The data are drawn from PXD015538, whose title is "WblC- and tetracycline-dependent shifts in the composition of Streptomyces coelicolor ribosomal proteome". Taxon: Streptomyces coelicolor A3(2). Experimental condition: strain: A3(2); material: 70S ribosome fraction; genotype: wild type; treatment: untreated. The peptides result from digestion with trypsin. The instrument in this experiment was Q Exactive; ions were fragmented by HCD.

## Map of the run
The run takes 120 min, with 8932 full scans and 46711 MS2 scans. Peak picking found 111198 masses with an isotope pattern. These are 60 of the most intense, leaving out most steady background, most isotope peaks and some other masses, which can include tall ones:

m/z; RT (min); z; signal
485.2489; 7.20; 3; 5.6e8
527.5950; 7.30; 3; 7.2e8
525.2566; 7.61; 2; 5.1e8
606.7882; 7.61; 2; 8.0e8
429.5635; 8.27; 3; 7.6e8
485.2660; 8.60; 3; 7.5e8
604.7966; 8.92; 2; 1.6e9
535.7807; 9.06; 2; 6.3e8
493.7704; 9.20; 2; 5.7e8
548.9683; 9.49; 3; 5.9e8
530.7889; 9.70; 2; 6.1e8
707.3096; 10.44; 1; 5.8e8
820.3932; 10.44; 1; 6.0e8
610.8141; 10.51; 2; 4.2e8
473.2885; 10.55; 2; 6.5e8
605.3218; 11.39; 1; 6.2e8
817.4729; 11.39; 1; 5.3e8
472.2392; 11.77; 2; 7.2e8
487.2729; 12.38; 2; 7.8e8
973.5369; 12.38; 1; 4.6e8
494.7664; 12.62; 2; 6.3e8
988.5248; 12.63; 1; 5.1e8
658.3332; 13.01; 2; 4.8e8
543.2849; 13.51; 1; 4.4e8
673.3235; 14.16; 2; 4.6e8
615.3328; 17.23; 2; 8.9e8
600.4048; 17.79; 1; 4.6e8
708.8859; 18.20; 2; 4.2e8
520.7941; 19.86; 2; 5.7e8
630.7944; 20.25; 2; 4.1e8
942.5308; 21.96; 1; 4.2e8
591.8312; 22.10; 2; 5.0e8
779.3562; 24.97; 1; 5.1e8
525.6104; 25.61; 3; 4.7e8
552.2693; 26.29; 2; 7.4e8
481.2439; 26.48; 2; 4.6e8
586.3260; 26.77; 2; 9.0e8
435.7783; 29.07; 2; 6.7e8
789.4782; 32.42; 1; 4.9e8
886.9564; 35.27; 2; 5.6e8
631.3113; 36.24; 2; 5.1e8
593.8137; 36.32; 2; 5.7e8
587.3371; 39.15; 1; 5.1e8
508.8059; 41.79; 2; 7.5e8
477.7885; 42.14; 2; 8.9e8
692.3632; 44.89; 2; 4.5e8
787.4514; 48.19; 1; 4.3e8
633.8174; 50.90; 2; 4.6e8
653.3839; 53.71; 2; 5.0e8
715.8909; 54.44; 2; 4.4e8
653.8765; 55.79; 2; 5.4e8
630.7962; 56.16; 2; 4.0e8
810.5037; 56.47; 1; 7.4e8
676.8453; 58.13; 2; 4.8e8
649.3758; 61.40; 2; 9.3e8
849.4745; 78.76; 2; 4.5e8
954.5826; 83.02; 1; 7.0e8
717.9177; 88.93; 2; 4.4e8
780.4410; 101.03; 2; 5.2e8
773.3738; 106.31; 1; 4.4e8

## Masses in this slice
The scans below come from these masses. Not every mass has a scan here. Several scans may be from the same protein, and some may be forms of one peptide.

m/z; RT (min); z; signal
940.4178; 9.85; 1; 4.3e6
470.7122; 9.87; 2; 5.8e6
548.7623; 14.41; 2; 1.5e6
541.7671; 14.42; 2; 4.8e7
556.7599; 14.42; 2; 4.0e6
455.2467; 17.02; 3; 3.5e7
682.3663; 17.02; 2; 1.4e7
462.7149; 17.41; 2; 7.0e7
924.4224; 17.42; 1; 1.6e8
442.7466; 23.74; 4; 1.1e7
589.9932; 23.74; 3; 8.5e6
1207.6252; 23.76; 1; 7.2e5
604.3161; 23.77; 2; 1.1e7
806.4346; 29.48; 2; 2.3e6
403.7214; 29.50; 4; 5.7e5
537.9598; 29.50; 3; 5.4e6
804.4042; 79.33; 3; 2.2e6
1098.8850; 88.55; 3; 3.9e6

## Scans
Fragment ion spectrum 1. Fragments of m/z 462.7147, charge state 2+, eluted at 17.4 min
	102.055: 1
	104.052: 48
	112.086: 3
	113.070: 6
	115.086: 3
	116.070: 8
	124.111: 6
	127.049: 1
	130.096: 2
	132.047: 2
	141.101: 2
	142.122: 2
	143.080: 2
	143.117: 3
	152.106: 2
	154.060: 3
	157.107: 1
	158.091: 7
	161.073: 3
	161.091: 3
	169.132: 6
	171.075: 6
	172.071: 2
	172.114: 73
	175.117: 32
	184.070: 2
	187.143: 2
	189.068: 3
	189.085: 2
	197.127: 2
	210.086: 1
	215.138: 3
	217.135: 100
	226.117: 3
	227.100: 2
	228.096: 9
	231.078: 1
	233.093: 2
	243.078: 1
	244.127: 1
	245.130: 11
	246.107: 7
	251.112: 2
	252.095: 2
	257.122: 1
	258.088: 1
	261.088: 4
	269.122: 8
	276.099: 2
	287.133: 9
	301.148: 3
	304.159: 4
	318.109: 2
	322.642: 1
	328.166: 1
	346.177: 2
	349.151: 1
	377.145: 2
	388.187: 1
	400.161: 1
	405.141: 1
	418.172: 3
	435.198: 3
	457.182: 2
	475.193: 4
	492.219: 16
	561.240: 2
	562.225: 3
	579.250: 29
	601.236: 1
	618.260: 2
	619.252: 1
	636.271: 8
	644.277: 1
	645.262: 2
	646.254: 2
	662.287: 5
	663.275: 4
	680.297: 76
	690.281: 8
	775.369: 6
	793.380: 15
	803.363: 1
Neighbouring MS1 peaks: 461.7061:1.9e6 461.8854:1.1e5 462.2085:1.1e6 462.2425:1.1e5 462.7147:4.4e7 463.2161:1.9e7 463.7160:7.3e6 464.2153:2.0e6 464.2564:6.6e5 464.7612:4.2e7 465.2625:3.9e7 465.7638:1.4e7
Fragment ions: 175.117: y1, 304.159: y2, 435.198: y3, 492.219: y4, 579.250: y5, 680.297: y6, 793.380: y7, 245.130: b2, 346.177: b3, 157.107: y1-H2O, 158.091: y1-NH3, 287.133: y2-NH3, 418.172: y3-NH3, 475.193: y4-NH3, 561.240: y5-H2O, 562.225: y5-NH3, 662.287: y6-H2O, 663.275: y6-NH3, 775.369: y7-H2O, 388.187: y7-H2O 2+, 328.166: b3-H2O, 217.135: a2, 161.073: int(GM-CO), 161.091: int(TS-CO), 171.075: int(TS-H2O), 187.143: int(LT-CO), 189.068: int(GM), 189.085: int(TS), 197.127: int(LT-H2O), 215.138: int(LT), 228.096: int(TSG-H2O), 233.093: int(ME-CO), 243.078: int(ME-H2O), 246.107: int(TSG), 258.088: int(SGM-H2O), 261.088: int(ME), 276.099: int(SGM), 318.109: int(GME), 377.145: int(TSGM), 405.141: int(SGME), 102.055: Imm-E, 104.052: Imm-M, 112.086: Imm-R-NH3
Possible identities:
  MLTSGMER | 0.99
Protein: Small ribosomal subunit protein uS3 (rpsC, Q9L0D4)

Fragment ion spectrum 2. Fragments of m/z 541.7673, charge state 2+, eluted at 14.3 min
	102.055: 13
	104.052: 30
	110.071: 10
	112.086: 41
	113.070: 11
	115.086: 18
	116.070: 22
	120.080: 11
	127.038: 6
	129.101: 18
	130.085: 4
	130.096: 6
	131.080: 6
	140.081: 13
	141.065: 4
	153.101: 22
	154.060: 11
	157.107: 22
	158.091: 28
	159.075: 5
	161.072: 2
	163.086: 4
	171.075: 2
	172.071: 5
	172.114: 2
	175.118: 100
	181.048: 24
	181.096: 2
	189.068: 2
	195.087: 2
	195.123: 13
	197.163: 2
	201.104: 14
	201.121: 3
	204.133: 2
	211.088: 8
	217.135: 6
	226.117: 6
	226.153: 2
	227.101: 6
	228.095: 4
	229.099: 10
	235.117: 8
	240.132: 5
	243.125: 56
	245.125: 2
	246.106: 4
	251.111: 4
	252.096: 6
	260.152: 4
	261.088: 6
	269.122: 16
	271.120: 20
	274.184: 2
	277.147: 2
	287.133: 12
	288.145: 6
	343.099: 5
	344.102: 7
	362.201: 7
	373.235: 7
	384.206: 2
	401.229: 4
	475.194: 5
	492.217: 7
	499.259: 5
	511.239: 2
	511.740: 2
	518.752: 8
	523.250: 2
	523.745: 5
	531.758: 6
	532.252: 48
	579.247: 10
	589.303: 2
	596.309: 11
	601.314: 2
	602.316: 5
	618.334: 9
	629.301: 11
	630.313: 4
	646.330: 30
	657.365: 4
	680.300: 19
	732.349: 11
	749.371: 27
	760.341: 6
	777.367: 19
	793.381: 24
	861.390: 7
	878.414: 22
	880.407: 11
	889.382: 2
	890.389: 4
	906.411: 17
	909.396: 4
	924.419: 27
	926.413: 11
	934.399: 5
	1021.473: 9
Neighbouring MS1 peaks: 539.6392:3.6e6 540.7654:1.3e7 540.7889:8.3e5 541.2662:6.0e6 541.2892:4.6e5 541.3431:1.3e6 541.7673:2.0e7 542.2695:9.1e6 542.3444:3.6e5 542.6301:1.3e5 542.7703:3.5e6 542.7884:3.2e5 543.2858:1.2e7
Fragment ions: 175.118: y1, 492.217: y4, 579.247: y5, 680.300: y6, 793.381: y7, 924.419: y8, 288.145: b2, 401.229: b3, 589.303: b5, 646.330: b6, 777.367: b7, 906.411: b8, 157.107: y1-H2O, 158.091: y1-NH3, 287.133: y2-NH3, 475.194: y4-NH3, 271.120: b2-NH3, 384.206: b3-NH3, 243.125: b4-NH3 2+, 629.301: b6-NH3, 760.341: b7-NH3, 889.382: b8-NH3, 260.152: a2, 373.235: a3, 618.334: a6, 749.371: a7, 878.414: a8, 531.758: parent-H2O 2+, 532.252: parent-NH3 2+, 161.072: int(GM-CO), 189.068: int(GM), 228.095: int(TSG-H2O), 246.106: int(TSG), 261.088: int(ME), 102.055: Imm-E, 104.052: Imm-M, 112.086: Imm-R-NH3, 890.389: b8-NH3 13C
Possible identities:
  RMLTSGMER isolated at M+2 | 0.99
Protein: Small ribosomal subunit protein uS3 (rpsC, Q9L0D4)

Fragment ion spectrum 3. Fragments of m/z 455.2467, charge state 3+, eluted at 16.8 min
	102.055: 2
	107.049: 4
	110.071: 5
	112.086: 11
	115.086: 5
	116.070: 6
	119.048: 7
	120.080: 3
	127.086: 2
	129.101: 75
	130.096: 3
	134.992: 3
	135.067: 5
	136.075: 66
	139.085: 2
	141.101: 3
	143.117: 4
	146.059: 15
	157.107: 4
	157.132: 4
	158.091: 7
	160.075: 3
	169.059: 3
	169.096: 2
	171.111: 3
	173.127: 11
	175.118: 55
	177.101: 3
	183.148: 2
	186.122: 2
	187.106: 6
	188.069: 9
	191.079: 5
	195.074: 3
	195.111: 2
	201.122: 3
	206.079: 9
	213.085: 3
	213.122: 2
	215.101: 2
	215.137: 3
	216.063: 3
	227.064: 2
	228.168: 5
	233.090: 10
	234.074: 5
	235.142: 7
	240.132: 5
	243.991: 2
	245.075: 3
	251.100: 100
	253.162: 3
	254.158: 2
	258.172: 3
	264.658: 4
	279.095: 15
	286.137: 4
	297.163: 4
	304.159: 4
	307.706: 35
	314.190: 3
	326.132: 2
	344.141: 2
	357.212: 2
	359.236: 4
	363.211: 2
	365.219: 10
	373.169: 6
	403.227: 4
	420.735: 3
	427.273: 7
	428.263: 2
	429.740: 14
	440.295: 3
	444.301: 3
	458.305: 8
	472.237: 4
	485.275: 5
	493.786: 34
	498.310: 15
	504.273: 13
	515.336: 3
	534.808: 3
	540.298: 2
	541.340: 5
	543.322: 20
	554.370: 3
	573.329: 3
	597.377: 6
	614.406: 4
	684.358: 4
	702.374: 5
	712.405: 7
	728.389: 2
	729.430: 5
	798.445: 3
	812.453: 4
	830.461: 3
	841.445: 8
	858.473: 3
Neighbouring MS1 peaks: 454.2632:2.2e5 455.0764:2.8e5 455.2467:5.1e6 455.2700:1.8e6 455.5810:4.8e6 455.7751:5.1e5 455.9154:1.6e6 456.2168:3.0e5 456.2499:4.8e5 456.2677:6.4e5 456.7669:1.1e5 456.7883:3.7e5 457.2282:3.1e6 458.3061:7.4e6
Fragment ions: 175.118: y1, 444.301: y3, 515.336: y4, 258.172: y4 2+, 614.406: y5, 307.706: y5 2+, 729.430: y6, 365.219: y6 2+, 858.473: y7, 429.740: y7 2+, 493.786: y8 2+, 543.322: y9 2+, 279.095: b2, 157.107: y1-H2O, 158.091: y1-NH3, 314.190: y2-NH3, 427.273: y3-NH3, 498.310: y4-NH3, 597.377: y5-NH3, 712.405: y6-NH3, 841.445: y7-NH3, 420.735: y7-H2O 2+, 485.275: y8-NH3 2+, 534.808: y9-NH3 2+, 251.100: a2, 143.117: int(VA-CO), 171.111: int(VA), 187.106: int(DV-CO), 215.101: int(DV), 227.064: int(ED-H2O), 228.168: int(VK), 245.075: int(ED), 286.137: int(DVA), 326.132: int(EDV-H2O), 344.141: int(EDV), 357.212: int(VKE), 373.169: int(KED), 440.295: int(VAIR), 472.237: int(VKED), 102.055: Imm-E, 112.086: Imm-R-NH3, 136.075: Imm-Y
Possible identities:
  DYVKEDVAIRR | 0.99
Protein: Small ribosomal subunit protein uS3 (rpsC, Q9L0D4)

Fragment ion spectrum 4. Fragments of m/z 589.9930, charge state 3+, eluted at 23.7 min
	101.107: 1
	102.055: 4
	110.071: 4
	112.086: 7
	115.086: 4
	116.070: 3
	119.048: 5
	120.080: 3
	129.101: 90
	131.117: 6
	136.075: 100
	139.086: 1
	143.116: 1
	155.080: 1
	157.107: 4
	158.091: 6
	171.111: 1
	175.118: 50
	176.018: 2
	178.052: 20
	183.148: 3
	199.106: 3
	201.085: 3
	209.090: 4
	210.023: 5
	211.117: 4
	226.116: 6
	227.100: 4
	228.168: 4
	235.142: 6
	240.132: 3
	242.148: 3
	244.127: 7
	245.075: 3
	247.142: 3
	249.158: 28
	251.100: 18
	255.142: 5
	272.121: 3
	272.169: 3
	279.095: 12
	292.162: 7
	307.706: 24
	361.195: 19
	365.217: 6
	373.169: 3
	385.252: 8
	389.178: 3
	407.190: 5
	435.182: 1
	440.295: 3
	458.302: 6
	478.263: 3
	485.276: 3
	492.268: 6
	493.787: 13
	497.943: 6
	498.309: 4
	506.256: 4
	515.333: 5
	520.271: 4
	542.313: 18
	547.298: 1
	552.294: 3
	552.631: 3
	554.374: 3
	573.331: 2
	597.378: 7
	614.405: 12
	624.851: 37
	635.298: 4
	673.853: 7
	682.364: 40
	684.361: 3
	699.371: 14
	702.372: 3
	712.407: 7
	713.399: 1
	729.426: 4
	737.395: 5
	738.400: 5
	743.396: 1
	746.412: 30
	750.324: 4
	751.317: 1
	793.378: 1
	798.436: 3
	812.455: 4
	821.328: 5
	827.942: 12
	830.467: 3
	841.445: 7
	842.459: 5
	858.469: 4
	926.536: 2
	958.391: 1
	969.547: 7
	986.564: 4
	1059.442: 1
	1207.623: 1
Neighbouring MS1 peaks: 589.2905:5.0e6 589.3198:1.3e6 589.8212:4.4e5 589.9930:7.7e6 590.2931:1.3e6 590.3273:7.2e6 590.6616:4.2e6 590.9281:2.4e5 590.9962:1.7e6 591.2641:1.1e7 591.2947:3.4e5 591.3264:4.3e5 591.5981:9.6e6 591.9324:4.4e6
Relative to scan 3, the neutral mass is about 404.24 Da heavier. The peaks in common include scan 3's y1, y4, y5, y5 2+, y6, y6 2+, y7 and y8 2+.
Fragment ions: 175.118: y1, 515.333: y4, 614.405: y5, 307.706: y5 2+, 729.426: y6, 365.217: y6 2+, 858.469: y7, 986.564: y8, 493.787: y8 2+, 624.851: y10 2+, 682.364: y11 2+, 746.412: y12 2+, 497.943: y12 3+, 827.942: y13 2+, 552.294: y13 3+, 520.271: b4, 157.107: y1-H2O, 158.091: y1-NH3, 498.309: y4-NH3, 597.378: y5-NH3, 712.407: y6-NH3, 841.445: y7-NH3, 969.547: y8-NH3, 485.276: y8-NH3 2+, 673.853: y11-NH3 2+, 249.158: a2, 143.116: int(VA-CO), 171.111: int(VA), 228.168: int(VK), 244.127: int(KD), 245.075: int(ED), 251.100: int(DY-CO), 279.095: int(DY), 292.162: int(YK), 373.169: int(KED), 407.190: int(YKD), 440.295: int(VAIR), 506.256: int(KDYV), 101.107: Imm-K, 102.055: Imm-E, 112.086: Imm-R-NH3, 136.075: Imm-Y, 552.631: y13 3+ 13C
Possible identities:
  LYKDYVKEDVAIRR | 0.99
Protein: Small ribosomal subunit protein uS3 (rpsC, Q9L0D4)

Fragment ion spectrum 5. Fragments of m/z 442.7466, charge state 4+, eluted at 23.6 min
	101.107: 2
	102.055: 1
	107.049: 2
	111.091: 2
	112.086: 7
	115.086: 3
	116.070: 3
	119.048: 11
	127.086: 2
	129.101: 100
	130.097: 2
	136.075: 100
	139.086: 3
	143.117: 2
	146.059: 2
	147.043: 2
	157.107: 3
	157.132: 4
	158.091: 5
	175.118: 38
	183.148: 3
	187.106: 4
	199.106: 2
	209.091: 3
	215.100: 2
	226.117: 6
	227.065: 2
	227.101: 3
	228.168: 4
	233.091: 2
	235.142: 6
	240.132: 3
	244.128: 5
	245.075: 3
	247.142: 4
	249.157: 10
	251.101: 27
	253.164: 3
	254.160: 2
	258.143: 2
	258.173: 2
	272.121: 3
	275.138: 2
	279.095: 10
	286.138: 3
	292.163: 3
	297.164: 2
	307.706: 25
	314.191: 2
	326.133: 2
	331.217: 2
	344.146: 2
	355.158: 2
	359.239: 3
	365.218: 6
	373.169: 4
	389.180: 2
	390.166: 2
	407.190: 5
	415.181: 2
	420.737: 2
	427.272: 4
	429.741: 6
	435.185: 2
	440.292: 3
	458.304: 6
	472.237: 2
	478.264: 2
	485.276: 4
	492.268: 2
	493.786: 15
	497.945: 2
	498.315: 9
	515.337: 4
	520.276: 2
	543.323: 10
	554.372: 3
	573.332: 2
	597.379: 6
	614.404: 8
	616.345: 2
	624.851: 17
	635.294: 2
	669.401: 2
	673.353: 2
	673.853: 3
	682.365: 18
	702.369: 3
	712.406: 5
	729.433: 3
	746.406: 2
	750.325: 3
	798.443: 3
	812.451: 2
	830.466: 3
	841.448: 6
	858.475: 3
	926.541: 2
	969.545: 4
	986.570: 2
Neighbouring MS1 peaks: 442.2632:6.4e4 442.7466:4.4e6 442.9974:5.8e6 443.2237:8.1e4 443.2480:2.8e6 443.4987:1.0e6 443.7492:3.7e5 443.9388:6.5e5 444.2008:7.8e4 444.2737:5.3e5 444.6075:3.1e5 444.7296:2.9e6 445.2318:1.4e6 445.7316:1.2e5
The same neutral mass as scan 4, in a different charge state and at about the same time. The peaks in common include scan 4's y6 2+, y7, y8, y8 2+, y10 2+, y11 2+, y12 2+ and y12 3+.
Fragment ions: 175.118: y1, 331.217: y2, 515.337: y4, 258.173: y4 2+, 614.404: y5, 307.706: y5 2+, 729.433: y6, 365.218: y6 2+, 858.475: y7, 429.741: y7 2+, 986.570: y8, 493.786: y8 2+, 543.323: y9 2+, 624.851: y10 2+, 682.365: y11 2+, 746.406: y12 2+, 497.945: y12 3+, 520.276: b4, 157.107: y1-H2O, 158.091: y1-NH3, 314.191: y2-NH3, 427.272: y3-NH3, 498.315: y4-NH3, 597.379: y5-NH3, 712.406: y6-NH3, 841.448: y7-NH3, 420.737: y7-H2O 2+, 969.545: y8-NH3, 485.276: y8-NH3 2+, 616.345: y10-NH3 2+, 673.353: y11-H2O 2+, 673.853: y11-NH3 2+, 249.157: a2, 187.106: int(DV-CO), 215.100: int(DV), 227.065: int(ED-H2O), 228.168: int(VK), 240.132: int(KE-H2O), 244.128: int(KD), 245.075: int(ED), 251.101: int(DY-CO), 258.143: int(KE), 279.095: int(DY), 286.138: int(DVA), 292.163: int(YK), 355.158: int(KED-H2O), 373.169: int(KED), 407.190: int(YKD), 415.181: int(EDVA), 440.292: int(VAIR), 472.237: int(VKED), 101.107: Imm-K, 102.055: Imm-E, 112.086: Imm-R-NH3, 136.075: Imm-Y
Possible identities:
  LYKDYVKEDVAIRR | 0.99
Protein: Small ribosomal subunit protein uS3 (rpsC, Q9L0D4)

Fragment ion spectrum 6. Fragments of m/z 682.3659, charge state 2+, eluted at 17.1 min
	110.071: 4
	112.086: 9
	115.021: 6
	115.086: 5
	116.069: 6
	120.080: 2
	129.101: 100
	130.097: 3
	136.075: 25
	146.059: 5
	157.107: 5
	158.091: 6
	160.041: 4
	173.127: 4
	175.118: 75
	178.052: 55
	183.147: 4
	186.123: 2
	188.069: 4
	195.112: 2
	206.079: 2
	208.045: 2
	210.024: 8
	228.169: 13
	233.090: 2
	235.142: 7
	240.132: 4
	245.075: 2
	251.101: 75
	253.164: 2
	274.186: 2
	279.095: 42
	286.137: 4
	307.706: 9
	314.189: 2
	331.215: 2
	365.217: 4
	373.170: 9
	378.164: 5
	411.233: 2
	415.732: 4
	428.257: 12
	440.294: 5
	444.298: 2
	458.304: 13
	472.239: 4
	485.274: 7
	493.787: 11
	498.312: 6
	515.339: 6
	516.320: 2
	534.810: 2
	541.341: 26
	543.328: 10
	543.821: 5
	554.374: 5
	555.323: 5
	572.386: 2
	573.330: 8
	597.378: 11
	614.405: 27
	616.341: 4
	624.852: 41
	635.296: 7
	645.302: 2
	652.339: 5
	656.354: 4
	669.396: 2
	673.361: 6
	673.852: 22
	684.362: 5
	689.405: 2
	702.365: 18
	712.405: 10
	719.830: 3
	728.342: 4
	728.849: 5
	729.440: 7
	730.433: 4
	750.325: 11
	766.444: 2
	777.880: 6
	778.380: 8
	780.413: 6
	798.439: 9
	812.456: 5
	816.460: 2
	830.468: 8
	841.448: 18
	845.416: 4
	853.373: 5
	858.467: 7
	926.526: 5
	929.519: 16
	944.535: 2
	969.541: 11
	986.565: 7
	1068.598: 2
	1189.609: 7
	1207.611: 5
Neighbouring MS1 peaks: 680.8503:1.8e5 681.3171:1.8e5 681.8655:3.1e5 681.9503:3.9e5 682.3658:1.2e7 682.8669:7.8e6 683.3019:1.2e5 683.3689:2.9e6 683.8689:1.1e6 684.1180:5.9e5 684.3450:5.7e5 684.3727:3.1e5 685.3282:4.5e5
The same neutral mass as scan 3, in a different charge state and at about the same time. The peaks in common include scan 3's y4, y5, y5 2+, y6, y6 2+, y7, y8 2+ and y9 2+.
Fragment ions: 175.118: y1, 331.215: y2, 444.298: y3, 515.339: y4, 614.405: y5, 307.706: y5 2+, 729.440: y6, 365.217: y6 2+, 858.467: y7, 986.565: y8, 493.787: y8 2+, 543.328: y9 2+, 624.852: y10 2+, 279.095: b2, 378.164: b3, 635.296: b5, 750.325: b6, 1189.609: b10, 157.107: y1-H2O, 158.091: y1-NH3, 314.189: y2-NH3, 498.312: y4-NH3, 597.378: y5-NH3, 712.405: y6-NH3, 841.448: y7-NH3, 969.541: y8-NH3, 485.274: y8-NH3 2+, 1068.598: y9-NH3, 534.810: y9-NH3 2+, 616.341: y10-NH3 2+, 251.101: a2, 673.361: parent-H2O 2+, 673.852: parent-NH3 2+, 228.169: int(VK), 245.075: int(ED), 286.137: int(DVA), 373.170: int(KED), 440.294: int(VAIR), 472.239: int(VKED), 112.086: Imm-R-NH3, 136.075: Imm-Y
Possible identities:
  DYVKEDVAIRR | 0.99
Protein: Small ribosomal subunit protein uS3 (rpsC, Q9L0D4)

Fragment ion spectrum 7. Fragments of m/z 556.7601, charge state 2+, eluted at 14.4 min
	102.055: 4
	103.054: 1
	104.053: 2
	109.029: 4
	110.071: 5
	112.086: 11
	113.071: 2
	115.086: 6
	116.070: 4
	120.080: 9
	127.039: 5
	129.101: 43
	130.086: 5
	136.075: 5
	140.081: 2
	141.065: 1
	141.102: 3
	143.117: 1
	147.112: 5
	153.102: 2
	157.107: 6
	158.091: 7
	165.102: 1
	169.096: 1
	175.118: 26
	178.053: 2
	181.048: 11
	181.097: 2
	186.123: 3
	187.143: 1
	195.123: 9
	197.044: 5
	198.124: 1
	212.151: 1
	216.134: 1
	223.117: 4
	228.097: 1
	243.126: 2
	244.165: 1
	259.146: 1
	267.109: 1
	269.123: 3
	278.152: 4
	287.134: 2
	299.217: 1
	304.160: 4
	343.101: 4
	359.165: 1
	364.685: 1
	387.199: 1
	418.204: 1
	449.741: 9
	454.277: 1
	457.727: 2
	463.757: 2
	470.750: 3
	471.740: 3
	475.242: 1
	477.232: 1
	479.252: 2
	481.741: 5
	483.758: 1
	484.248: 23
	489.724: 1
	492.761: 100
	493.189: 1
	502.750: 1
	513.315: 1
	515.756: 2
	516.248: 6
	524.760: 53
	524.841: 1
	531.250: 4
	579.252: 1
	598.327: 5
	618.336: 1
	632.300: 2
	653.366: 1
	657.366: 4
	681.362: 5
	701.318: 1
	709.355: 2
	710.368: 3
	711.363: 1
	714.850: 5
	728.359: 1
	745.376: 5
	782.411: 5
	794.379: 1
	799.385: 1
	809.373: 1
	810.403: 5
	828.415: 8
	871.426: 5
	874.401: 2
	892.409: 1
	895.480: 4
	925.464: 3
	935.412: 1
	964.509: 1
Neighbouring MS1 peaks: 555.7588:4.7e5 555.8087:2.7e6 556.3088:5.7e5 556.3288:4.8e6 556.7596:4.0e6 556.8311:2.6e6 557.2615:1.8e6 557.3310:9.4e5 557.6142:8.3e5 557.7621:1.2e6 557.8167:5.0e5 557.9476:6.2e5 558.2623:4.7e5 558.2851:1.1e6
Fragment ions: 175.118: y1, 304.160: y2, 809.373: b7, 157.107: y1-H2O, 158.091: y1-NH3, 287.134: y2-NH3, 387.199: y3-CH4SO, 531.250: y5-CH4SO, 632.300: y6-CH4SO, 454.277: b4-CH4SO, 598.327: b6-CH4SO, 524.760: parent-CH4SO 2+, 102.055: Imm-E, 104.053: Imm-M, 112.086: Imm-R-NH3
Possible identities:
  RM[+15.9949]LTSGM[+15.9949]ER | 0.90
Protein: Small ribosomal subunit protein uS3 (rpsC, Q9L0D4)

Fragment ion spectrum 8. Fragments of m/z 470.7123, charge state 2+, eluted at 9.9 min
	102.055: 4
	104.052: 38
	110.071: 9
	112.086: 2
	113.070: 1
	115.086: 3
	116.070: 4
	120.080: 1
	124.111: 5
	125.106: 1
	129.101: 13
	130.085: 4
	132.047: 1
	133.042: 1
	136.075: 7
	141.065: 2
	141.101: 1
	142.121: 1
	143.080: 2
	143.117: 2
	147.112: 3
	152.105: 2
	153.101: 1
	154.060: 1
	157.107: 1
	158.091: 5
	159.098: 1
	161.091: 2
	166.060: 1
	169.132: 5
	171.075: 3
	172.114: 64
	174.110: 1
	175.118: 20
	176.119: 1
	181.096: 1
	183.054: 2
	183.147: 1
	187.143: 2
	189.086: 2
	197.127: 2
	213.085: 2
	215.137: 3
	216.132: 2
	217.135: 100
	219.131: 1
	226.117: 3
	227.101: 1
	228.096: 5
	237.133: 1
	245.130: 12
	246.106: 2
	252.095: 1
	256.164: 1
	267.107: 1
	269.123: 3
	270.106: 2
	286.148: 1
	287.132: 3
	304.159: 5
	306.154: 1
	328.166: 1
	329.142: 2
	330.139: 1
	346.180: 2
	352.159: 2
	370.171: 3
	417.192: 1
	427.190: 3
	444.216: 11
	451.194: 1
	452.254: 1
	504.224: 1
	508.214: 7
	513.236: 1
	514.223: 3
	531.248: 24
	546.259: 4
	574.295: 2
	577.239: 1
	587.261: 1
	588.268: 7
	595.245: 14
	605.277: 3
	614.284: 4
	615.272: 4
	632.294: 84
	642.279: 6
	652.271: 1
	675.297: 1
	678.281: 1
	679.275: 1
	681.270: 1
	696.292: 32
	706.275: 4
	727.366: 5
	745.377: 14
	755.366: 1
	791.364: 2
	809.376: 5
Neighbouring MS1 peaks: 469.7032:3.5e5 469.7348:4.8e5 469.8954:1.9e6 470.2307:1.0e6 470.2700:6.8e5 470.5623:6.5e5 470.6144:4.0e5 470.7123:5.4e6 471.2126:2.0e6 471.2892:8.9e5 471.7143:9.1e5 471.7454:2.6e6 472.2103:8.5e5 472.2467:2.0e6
Against scan 1, this peptide measures about 16.00 Da heavier. Recurring here: scan 1's b2, b3, y1 and y2. Shifted by that mass: scan 1's y3 to 451.194, y4 to 508.214, y5 to 595.245, y6 to 696.292, y7 to 809.376.
Fragment ions: 175.118: y1, 304.159: y2, 451.194: y3, 508.214: y4, 595.245: y5, 696.292: y6, 809.376: y7, 245.130: b2, 346.180: b3, 157.107: y1-H2O, 158.091: y1-NH3, 286.148: y2-H2O, 287.132: y2-NH3, 444.216: y4-CH4SO, 531.248: y5-CH4SO, 577.239: y5-H2O, 632.294: y6-CH4SO, 678.281: y6-H2O, 745.377: y7-CH4SO, 791.364: y7-H2O, 328.166: b3-H2O, 217.135: a2, 228.096: int(TSG-H2O), 246.106: int(TSG), 102.055: Imm-E, 104.052: Imm-M, 112.086: Imm-R-NH3, 176.119: y1 13C
Possible identities:
  MLTSGM[+15.9949]ER | 0.99
Protein: Small ribosomal subunit protein uS3 (rpsC, Q9L0D4)

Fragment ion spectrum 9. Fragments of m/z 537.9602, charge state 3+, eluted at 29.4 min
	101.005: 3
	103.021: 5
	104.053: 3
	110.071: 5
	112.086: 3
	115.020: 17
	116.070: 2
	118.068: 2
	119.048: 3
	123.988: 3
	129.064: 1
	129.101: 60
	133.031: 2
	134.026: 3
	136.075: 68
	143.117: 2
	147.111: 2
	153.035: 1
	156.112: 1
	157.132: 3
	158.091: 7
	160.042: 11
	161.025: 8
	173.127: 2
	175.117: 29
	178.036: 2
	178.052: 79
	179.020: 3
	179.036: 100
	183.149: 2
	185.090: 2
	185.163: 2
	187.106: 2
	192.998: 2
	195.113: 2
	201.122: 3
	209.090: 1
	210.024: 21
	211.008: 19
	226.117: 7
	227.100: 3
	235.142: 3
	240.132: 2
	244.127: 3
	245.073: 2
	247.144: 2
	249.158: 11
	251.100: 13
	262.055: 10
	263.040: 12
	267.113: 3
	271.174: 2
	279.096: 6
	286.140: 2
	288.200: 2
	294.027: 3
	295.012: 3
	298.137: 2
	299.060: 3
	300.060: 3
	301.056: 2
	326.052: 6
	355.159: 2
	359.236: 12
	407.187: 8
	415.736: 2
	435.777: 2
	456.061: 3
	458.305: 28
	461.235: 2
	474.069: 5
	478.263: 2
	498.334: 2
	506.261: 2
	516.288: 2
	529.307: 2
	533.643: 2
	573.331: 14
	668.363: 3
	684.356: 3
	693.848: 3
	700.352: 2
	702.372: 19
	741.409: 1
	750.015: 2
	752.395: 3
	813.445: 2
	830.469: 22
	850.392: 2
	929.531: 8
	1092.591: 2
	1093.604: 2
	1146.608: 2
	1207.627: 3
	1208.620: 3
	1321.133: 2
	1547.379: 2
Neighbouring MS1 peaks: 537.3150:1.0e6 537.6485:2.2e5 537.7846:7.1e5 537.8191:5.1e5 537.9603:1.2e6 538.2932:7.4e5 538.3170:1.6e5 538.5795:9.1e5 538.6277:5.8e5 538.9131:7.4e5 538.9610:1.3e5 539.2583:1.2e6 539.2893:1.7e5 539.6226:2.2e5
Relative to scan 4, the neutral mass is about 156.10 Da lighter. The peaks in common include scan 4's y1. Shifted by that mass: that scan's y4 to 359.236 (y3 here), y5 to 458.305 (y4 here), y6 to 573.331 (y5 here), y7 to 702.372 (y6 here), y8 to 830.469 (y7 here).
Fragment ions: 175.117: y1, 288.200: y2, 359.236: y3, 458.305: y4, 573.331: y5, 702.372: y6, 830.469: y7, 415.736: y7 2+, 929.531: y8, 1092.591: y9, 1207.627: y10, 668.363: y11 2+, 158.091: y1-NH3, 271.174: y2-NH3, 684.356: y6-H2O, 813.445: y7-NH3, 249.158: a2, 407.187: int(YKD), 112.086: Imm-R-NH3, 136.075: Imm-Y, 1093.604: y9 13C
Possible identities:
  LYKDYVKEDVAIR | 0.99
Protein: Small ribosomal subunit protein uS3 (rpsC, Q9L0D4)

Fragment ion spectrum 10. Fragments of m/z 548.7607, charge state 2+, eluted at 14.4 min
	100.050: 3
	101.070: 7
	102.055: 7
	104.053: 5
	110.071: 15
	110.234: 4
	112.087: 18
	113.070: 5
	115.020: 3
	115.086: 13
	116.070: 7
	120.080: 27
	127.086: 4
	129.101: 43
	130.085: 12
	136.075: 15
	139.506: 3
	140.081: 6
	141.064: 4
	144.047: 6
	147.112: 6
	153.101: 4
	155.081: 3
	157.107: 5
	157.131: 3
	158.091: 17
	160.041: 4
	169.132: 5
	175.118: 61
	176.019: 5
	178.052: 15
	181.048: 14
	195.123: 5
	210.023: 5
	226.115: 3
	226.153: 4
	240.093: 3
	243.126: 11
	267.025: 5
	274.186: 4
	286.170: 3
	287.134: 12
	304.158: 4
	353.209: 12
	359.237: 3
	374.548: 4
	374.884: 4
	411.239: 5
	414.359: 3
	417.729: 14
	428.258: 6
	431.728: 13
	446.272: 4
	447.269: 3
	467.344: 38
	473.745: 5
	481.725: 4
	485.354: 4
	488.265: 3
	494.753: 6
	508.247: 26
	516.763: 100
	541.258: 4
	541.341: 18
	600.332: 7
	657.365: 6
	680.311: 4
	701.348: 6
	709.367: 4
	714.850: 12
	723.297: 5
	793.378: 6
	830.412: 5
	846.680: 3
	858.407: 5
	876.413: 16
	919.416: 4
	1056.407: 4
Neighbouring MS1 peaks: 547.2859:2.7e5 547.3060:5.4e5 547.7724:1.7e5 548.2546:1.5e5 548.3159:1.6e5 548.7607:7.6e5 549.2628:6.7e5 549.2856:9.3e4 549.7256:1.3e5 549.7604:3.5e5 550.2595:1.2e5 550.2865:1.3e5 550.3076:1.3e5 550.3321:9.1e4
Relative to scan 7, the neutral mass is about 16.00 Da lighter. Recurring here: that scan's y1 and y2. Shifted by that mass: scan 7's b7 to 793.378.
Fragment ions: 175.118: y1, 304.158: y2, 680.311: y6, 793.378: b7, 157.107: y1-H2O, 158.091: y1-NH3, 287.134: y2-NH3, 516.763: parent-CH4SO 2+, 102.055: Imm-E, 104.053: Imm-M, 112.087: Imm-R-NH3
Possible identities:
  RM[+15.9949]LTSGMER | 0.70
  RMLTSGM[+15.9949]ER | 0.20
The site of the modification is ambiguous.
Protein: Small ribosomal subunit protein uS3 (rpsC, Q9L0D4)

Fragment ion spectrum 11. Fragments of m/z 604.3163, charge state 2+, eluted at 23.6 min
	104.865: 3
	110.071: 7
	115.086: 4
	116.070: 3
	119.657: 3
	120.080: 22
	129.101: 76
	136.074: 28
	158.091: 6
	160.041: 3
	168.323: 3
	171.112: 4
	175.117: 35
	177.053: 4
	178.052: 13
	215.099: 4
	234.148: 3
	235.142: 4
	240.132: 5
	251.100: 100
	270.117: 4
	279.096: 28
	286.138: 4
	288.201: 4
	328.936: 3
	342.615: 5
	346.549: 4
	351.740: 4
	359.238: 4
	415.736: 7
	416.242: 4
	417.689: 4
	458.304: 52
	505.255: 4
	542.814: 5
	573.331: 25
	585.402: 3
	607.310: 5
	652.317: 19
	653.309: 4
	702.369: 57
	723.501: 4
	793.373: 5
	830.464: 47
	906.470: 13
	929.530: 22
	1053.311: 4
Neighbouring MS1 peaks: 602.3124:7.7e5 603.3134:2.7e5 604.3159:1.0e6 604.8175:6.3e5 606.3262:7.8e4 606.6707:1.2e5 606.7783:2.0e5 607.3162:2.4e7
Compared with scan 6, this peptide measures about 156.10 Da lighter. Shared peaks include that scan's b2 and y1. Moved by the same mass: scan 6's y3 to 288.201 (y2 here), y4 to 359.238 (y3 here), y5 to 458.304 (y4 here), y6 to 573.331 (y5 here), y7 to 702.369 (y6 here).
Fragment ions: 175.117: y1, 288.201: y2, 359.238: y3, 458.304: y4, 573.331: y5, 702.369: y6, 830.464: y7, 415.736: y7 2+, 929.530: y8, 279.096: b2, 158.091: y1-NH3, 251.100: a2, 171.112: int(VA), 215.099: int(DV), 286.138: int(DVA), 136.074: Imm-Y
Possible identities:
  DYVKEDVAIR | 0.99
Protein: Small ribosomal subunit protein uS3 (rpsC, Q9L0D4)

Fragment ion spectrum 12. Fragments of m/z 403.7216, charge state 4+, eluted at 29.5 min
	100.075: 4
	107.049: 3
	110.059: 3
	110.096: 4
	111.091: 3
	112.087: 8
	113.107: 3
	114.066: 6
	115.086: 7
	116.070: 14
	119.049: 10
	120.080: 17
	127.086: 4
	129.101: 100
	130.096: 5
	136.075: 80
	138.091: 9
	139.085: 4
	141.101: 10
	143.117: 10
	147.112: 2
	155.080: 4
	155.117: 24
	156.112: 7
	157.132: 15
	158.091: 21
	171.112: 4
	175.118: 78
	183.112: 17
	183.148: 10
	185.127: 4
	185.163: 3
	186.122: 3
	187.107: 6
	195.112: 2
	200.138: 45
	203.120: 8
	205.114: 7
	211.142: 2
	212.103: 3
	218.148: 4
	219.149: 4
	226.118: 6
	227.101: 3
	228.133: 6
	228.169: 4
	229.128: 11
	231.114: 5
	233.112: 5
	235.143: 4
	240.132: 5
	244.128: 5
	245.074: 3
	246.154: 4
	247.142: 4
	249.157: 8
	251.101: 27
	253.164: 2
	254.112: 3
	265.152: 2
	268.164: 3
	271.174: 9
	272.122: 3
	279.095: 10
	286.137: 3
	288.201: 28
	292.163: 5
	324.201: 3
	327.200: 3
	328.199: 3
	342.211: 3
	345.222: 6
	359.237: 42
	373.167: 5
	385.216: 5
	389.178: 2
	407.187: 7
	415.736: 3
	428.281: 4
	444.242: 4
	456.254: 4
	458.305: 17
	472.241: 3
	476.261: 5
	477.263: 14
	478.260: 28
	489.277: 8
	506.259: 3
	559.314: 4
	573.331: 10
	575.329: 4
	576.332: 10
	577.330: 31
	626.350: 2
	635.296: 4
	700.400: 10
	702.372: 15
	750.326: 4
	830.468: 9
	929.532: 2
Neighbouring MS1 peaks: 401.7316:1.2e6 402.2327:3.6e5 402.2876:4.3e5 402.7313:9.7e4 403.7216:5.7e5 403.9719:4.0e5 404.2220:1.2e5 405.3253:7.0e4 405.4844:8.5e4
The same neutral mass as scan 9, at another charge and at about the same time. Recurring here: that scan's y2, y3, y4, y5, y6, y7, y7 2+ and y8.
Fragment ions: 175.118: y1, 288.201: y2, 359.237: y3, 458.305: y4, 573.331: y5, 702.372: y6, 830.468: y7, 415.736: y7 2+, 929.532: y8, 158.091: y1-NH3, 271.174: y2-NH3, 342.211: y3-NH3, 249.157: a2, 286.137: int(DVA), 373.167: int(KED), 407.187: int(YKD), 506.259: int(KDYV), 112.087: Imm-R-NH3, 136.075: Imm-Y
Possible identities:
  LYKDYVKEDVAIR | 0.99
Protein: Small ribosomal subunit protein uS3 (rpsC, Q9L0D4)

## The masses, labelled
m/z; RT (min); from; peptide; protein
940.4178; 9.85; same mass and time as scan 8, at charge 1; MLTSGM[+15.9949]ER; rpsC
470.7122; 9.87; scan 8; MLTSGM[+15.9949]ER; rpsC
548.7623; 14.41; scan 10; RM[+15.9949]LTSGMER (site uncertain); rpsC
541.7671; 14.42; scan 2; RMLTSGMER isolated at M+2; rpsC
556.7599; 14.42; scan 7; RM[+15.9949]LTSGM[+15.9949]ER; rpsC
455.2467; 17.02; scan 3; DYVKEDVAIRR; rpsC
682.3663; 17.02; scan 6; DYVKEDVAIRR; rpsC
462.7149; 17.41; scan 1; MLTSGMER; rpsC
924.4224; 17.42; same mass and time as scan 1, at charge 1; MLTSGMER; rpsC
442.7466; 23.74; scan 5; LYKDYVKEDVAIRR; rpsC
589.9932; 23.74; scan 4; LYKDYVKEDVAIRR; rpsC
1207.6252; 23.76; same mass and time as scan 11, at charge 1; DYVKEDVAIR; rpsC
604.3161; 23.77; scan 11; DYVKEDVAIR; rpsC
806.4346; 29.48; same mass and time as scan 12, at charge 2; LYKDYVKEDVAIR; rpsC
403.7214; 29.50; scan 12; LYKDYVKEDVAIR; rpsC
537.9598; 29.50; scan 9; LYKDYVKEDVAIR; rpsC
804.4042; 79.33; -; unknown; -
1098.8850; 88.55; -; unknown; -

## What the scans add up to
- Scans 1, 2, 3, 4, 5, 6, 7, 8, 9, 10, 11 and 12: 6 peptides of Small ribosomal subunit protein uS3 (rpsC, Q9L0D4). These scans cover residues 27-48 of its 277 residues.